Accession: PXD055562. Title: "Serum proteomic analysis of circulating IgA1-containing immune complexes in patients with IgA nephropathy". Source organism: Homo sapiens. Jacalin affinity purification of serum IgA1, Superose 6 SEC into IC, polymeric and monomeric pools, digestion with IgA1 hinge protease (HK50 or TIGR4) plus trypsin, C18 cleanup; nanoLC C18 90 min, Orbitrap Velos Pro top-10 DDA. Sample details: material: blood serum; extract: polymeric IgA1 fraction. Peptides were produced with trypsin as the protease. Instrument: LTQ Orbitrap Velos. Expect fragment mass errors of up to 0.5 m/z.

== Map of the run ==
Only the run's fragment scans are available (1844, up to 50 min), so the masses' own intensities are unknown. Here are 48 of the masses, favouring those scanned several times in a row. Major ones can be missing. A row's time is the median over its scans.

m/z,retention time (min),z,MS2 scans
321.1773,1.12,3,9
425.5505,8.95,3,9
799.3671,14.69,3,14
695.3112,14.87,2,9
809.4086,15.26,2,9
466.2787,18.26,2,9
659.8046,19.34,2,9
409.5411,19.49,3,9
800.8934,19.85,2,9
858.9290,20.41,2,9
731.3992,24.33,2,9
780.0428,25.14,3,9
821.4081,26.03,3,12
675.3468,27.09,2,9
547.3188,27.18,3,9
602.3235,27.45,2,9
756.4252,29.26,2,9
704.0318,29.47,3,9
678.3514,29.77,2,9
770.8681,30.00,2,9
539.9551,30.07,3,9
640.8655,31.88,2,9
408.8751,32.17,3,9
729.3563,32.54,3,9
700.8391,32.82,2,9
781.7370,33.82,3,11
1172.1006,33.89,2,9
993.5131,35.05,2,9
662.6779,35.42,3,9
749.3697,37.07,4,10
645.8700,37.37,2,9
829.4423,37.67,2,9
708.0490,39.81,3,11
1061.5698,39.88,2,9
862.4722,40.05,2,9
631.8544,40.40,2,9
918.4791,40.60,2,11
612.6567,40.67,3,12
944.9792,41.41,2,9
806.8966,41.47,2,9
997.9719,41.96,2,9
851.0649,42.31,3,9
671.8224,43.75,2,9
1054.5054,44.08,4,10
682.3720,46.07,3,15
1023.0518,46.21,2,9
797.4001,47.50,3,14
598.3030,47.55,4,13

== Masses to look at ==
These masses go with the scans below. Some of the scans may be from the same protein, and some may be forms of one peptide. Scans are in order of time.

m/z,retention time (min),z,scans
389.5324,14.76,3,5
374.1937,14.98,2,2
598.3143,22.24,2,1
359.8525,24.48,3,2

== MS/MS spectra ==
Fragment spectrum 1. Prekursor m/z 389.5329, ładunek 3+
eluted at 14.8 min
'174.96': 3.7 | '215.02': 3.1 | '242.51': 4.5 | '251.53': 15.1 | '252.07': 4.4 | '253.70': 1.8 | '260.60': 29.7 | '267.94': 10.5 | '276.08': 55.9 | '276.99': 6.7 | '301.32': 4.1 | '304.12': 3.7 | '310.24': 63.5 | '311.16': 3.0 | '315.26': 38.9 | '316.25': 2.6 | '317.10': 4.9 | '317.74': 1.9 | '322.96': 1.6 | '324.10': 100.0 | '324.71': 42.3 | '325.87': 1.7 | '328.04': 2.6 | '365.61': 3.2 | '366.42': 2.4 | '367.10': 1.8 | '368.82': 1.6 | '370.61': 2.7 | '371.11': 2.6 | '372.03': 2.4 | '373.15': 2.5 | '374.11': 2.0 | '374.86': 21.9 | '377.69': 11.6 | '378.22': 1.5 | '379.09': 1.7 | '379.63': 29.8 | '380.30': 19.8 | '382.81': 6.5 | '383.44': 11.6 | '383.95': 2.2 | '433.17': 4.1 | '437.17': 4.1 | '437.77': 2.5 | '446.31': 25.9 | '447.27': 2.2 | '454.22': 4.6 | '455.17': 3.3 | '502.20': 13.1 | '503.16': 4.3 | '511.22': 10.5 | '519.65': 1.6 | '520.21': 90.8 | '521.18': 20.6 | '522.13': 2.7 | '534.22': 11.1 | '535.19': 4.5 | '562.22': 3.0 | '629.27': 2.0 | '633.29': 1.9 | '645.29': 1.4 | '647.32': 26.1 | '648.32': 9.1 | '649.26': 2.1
Explained peaks:
m/z 174.96: y1
m/z 276.08: y2
m/z 520.21: y4
m/z 260.60: y4^2
m/z 317.10: y5^2
m/z 304.12: b2
m/z 433.17: b3
m/z 534.22: b4
m/z 267.94: b4^2
m/z 647.32: b5
m/z 324.10: b5^2
m/z 446.31: b7^2
m/z 373.15: y3-H2O
m/z 315.26: b5-H2O^2
m/z 379.63: b6-H2O^2
m/z 521.18: y4 isotope
m/z 535.19: b4 isotope
m/z 648.32: b5 isotope
Hits:
* FRETLEDTR | medium, 80%
From: Apolipoprotein B-100 (APOB, P04114), if the peptide is right

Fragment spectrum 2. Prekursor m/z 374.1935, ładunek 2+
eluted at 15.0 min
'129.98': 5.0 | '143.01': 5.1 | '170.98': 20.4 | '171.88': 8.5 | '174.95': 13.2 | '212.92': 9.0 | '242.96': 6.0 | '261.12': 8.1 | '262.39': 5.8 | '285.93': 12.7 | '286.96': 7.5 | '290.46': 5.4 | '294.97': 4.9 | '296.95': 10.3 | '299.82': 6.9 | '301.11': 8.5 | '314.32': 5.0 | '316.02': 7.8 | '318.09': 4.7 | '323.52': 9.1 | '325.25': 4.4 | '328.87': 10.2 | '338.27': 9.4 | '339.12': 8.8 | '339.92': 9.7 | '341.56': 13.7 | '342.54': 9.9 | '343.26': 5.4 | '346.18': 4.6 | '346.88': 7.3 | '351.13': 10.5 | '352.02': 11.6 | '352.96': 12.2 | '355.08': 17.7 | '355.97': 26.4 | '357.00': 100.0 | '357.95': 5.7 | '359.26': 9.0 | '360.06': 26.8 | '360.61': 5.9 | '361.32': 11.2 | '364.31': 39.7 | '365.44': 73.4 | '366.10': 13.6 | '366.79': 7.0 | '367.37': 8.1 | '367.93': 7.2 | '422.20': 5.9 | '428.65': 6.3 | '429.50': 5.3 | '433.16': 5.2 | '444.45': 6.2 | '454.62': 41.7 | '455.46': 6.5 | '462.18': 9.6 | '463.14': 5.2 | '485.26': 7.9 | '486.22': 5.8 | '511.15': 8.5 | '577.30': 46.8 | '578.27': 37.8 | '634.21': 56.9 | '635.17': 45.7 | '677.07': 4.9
Explained peaks:
m/z 174.95: y1
m/z 462.18: y4
m/z 577.30: y5
m/z 634.21: y6
m/z 170.98: b2
m/z 285.93: b3
m/z 357.00: b4
m/z 143.01: a2
m/z 365.44: precursor-H2O^2
m/z 357.95: b4 isotope
Hits:
* IGDALCR | fairly high, 95%
From: G-protein coupled receptor 183 (GPR183, P32249)

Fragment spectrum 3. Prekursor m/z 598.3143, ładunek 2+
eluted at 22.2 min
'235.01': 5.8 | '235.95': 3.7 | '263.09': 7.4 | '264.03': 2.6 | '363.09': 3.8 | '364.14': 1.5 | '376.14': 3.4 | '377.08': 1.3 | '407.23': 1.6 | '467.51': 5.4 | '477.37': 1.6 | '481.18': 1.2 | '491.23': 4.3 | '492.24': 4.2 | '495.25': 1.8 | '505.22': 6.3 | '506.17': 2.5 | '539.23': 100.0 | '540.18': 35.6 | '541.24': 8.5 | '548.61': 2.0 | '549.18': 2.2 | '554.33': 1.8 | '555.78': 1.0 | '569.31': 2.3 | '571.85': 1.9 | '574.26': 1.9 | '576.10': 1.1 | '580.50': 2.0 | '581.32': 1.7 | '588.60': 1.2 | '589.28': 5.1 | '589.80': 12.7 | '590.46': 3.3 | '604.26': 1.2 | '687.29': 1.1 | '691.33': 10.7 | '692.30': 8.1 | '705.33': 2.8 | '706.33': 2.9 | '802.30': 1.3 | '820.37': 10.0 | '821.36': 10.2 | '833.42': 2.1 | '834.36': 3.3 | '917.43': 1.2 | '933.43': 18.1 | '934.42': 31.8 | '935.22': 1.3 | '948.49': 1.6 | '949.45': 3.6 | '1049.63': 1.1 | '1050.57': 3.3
Explained peaks:
m/z 363.09: y3
m/z 491.23: y4
m/z 691.33: y6
m/z 820.37: y7
m/z 933.43: y8
m/z 263.09: b2
m/z 376.14: b3
m/z 505.22: b4
m/z 705.33: b6
m/z 833.42: b7
m/z 235.01: a2
m/z 589.28: precursor-H2O^2
m/z 506.17: b4 isotope
Hits:
* VYLESLQDTK | high, 99%
From: Apolipoprotein B-100 (APOB, P04114)

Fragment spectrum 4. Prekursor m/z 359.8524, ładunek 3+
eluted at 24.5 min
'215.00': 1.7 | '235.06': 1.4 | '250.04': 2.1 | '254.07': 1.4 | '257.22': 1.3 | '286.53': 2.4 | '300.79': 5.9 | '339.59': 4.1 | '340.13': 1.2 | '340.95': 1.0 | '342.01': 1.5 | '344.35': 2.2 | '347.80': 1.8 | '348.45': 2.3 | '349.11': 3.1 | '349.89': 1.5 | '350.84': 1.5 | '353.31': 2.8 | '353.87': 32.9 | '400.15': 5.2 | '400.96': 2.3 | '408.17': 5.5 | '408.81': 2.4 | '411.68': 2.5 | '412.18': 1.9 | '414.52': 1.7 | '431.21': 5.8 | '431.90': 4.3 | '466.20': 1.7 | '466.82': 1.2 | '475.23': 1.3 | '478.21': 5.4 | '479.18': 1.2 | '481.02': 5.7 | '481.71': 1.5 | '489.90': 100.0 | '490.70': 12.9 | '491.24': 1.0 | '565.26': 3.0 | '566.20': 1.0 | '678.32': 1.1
Explained peaks:
m/z 400.15: y4
m/z 300.79: y6^2
m/z 344.35: y7^2
m/z 478.21: b4
m/z 565.26: b5
m/z 339.59: b6^2
m/z 353.87: precursor-H2O^3
m/z 479.18: b4 isotope
m/z 566.20: b5 isotope
Hits:
* M(ox)RSSSLPGAR | fairly high, 85%
From: Putative uncharacterized protein MED14OS (MED14OS, P0DP75)

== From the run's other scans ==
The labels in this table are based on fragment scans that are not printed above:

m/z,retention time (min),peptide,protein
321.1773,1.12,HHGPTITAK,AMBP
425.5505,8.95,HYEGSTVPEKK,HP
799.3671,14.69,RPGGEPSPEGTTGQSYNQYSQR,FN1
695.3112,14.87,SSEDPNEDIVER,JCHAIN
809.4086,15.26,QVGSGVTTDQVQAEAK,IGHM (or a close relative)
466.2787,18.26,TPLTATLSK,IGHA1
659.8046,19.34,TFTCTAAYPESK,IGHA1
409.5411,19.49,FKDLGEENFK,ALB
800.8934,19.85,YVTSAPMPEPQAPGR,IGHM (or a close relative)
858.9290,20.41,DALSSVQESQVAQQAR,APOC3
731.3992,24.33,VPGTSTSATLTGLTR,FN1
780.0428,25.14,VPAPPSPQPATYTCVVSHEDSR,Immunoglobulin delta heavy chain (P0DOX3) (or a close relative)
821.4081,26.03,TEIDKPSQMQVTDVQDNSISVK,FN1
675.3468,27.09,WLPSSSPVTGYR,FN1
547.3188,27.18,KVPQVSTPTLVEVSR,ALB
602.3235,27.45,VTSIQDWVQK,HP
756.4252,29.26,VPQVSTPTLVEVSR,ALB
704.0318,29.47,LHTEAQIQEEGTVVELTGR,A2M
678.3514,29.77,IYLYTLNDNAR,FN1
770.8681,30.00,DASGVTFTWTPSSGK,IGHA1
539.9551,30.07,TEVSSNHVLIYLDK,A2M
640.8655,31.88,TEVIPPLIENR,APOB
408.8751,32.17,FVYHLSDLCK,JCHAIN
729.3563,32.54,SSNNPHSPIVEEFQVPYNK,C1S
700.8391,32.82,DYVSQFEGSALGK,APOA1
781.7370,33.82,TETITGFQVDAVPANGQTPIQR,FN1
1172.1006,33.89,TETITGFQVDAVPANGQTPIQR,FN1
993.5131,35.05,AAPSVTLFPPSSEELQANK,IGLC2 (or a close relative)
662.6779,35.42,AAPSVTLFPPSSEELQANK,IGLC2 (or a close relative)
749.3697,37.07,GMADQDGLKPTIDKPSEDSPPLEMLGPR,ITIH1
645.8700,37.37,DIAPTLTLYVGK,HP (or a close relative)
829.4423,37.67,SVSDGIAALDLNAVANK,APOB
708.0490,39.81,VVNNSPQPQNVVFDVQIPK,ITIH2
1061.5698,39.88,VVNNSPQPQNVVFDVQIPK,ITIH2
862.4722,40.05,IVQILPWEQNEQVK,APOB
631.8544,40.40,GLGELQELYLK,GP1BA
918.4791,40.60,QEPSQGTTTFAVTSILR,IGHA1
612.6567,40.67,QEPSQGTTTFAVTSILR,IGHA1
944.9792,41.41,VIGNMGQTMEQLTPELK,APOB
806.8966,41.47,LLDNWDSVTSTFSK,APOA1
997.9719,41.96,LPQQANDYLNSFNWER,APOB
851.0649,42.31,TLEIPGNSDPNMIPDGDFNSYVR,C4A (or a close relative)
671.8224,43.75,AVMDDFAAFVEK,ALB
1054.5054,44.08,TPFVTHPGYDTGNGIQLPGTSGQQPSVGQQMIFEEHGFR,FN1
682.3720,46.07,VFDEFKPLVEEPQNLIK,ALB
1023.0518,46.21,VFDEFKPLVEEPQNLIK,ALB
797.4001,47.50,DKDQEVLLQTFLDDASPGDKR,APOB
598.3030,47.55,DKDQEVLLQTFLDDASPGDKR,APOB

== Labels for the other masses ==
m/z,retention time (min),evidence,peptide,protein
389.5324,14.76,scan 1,FRETLEDTR (uncertain),"APOB, if the peptide is right"
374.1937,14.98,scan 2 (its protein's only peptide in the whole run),IGDALCR,GPR183 (rests on one peptide)
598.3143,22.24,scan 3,VYLESLQDTK,APOB
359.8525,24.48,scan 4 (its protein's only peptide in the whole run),M(ox)RSSSLPGAR,MED14OS (rests on one peptide)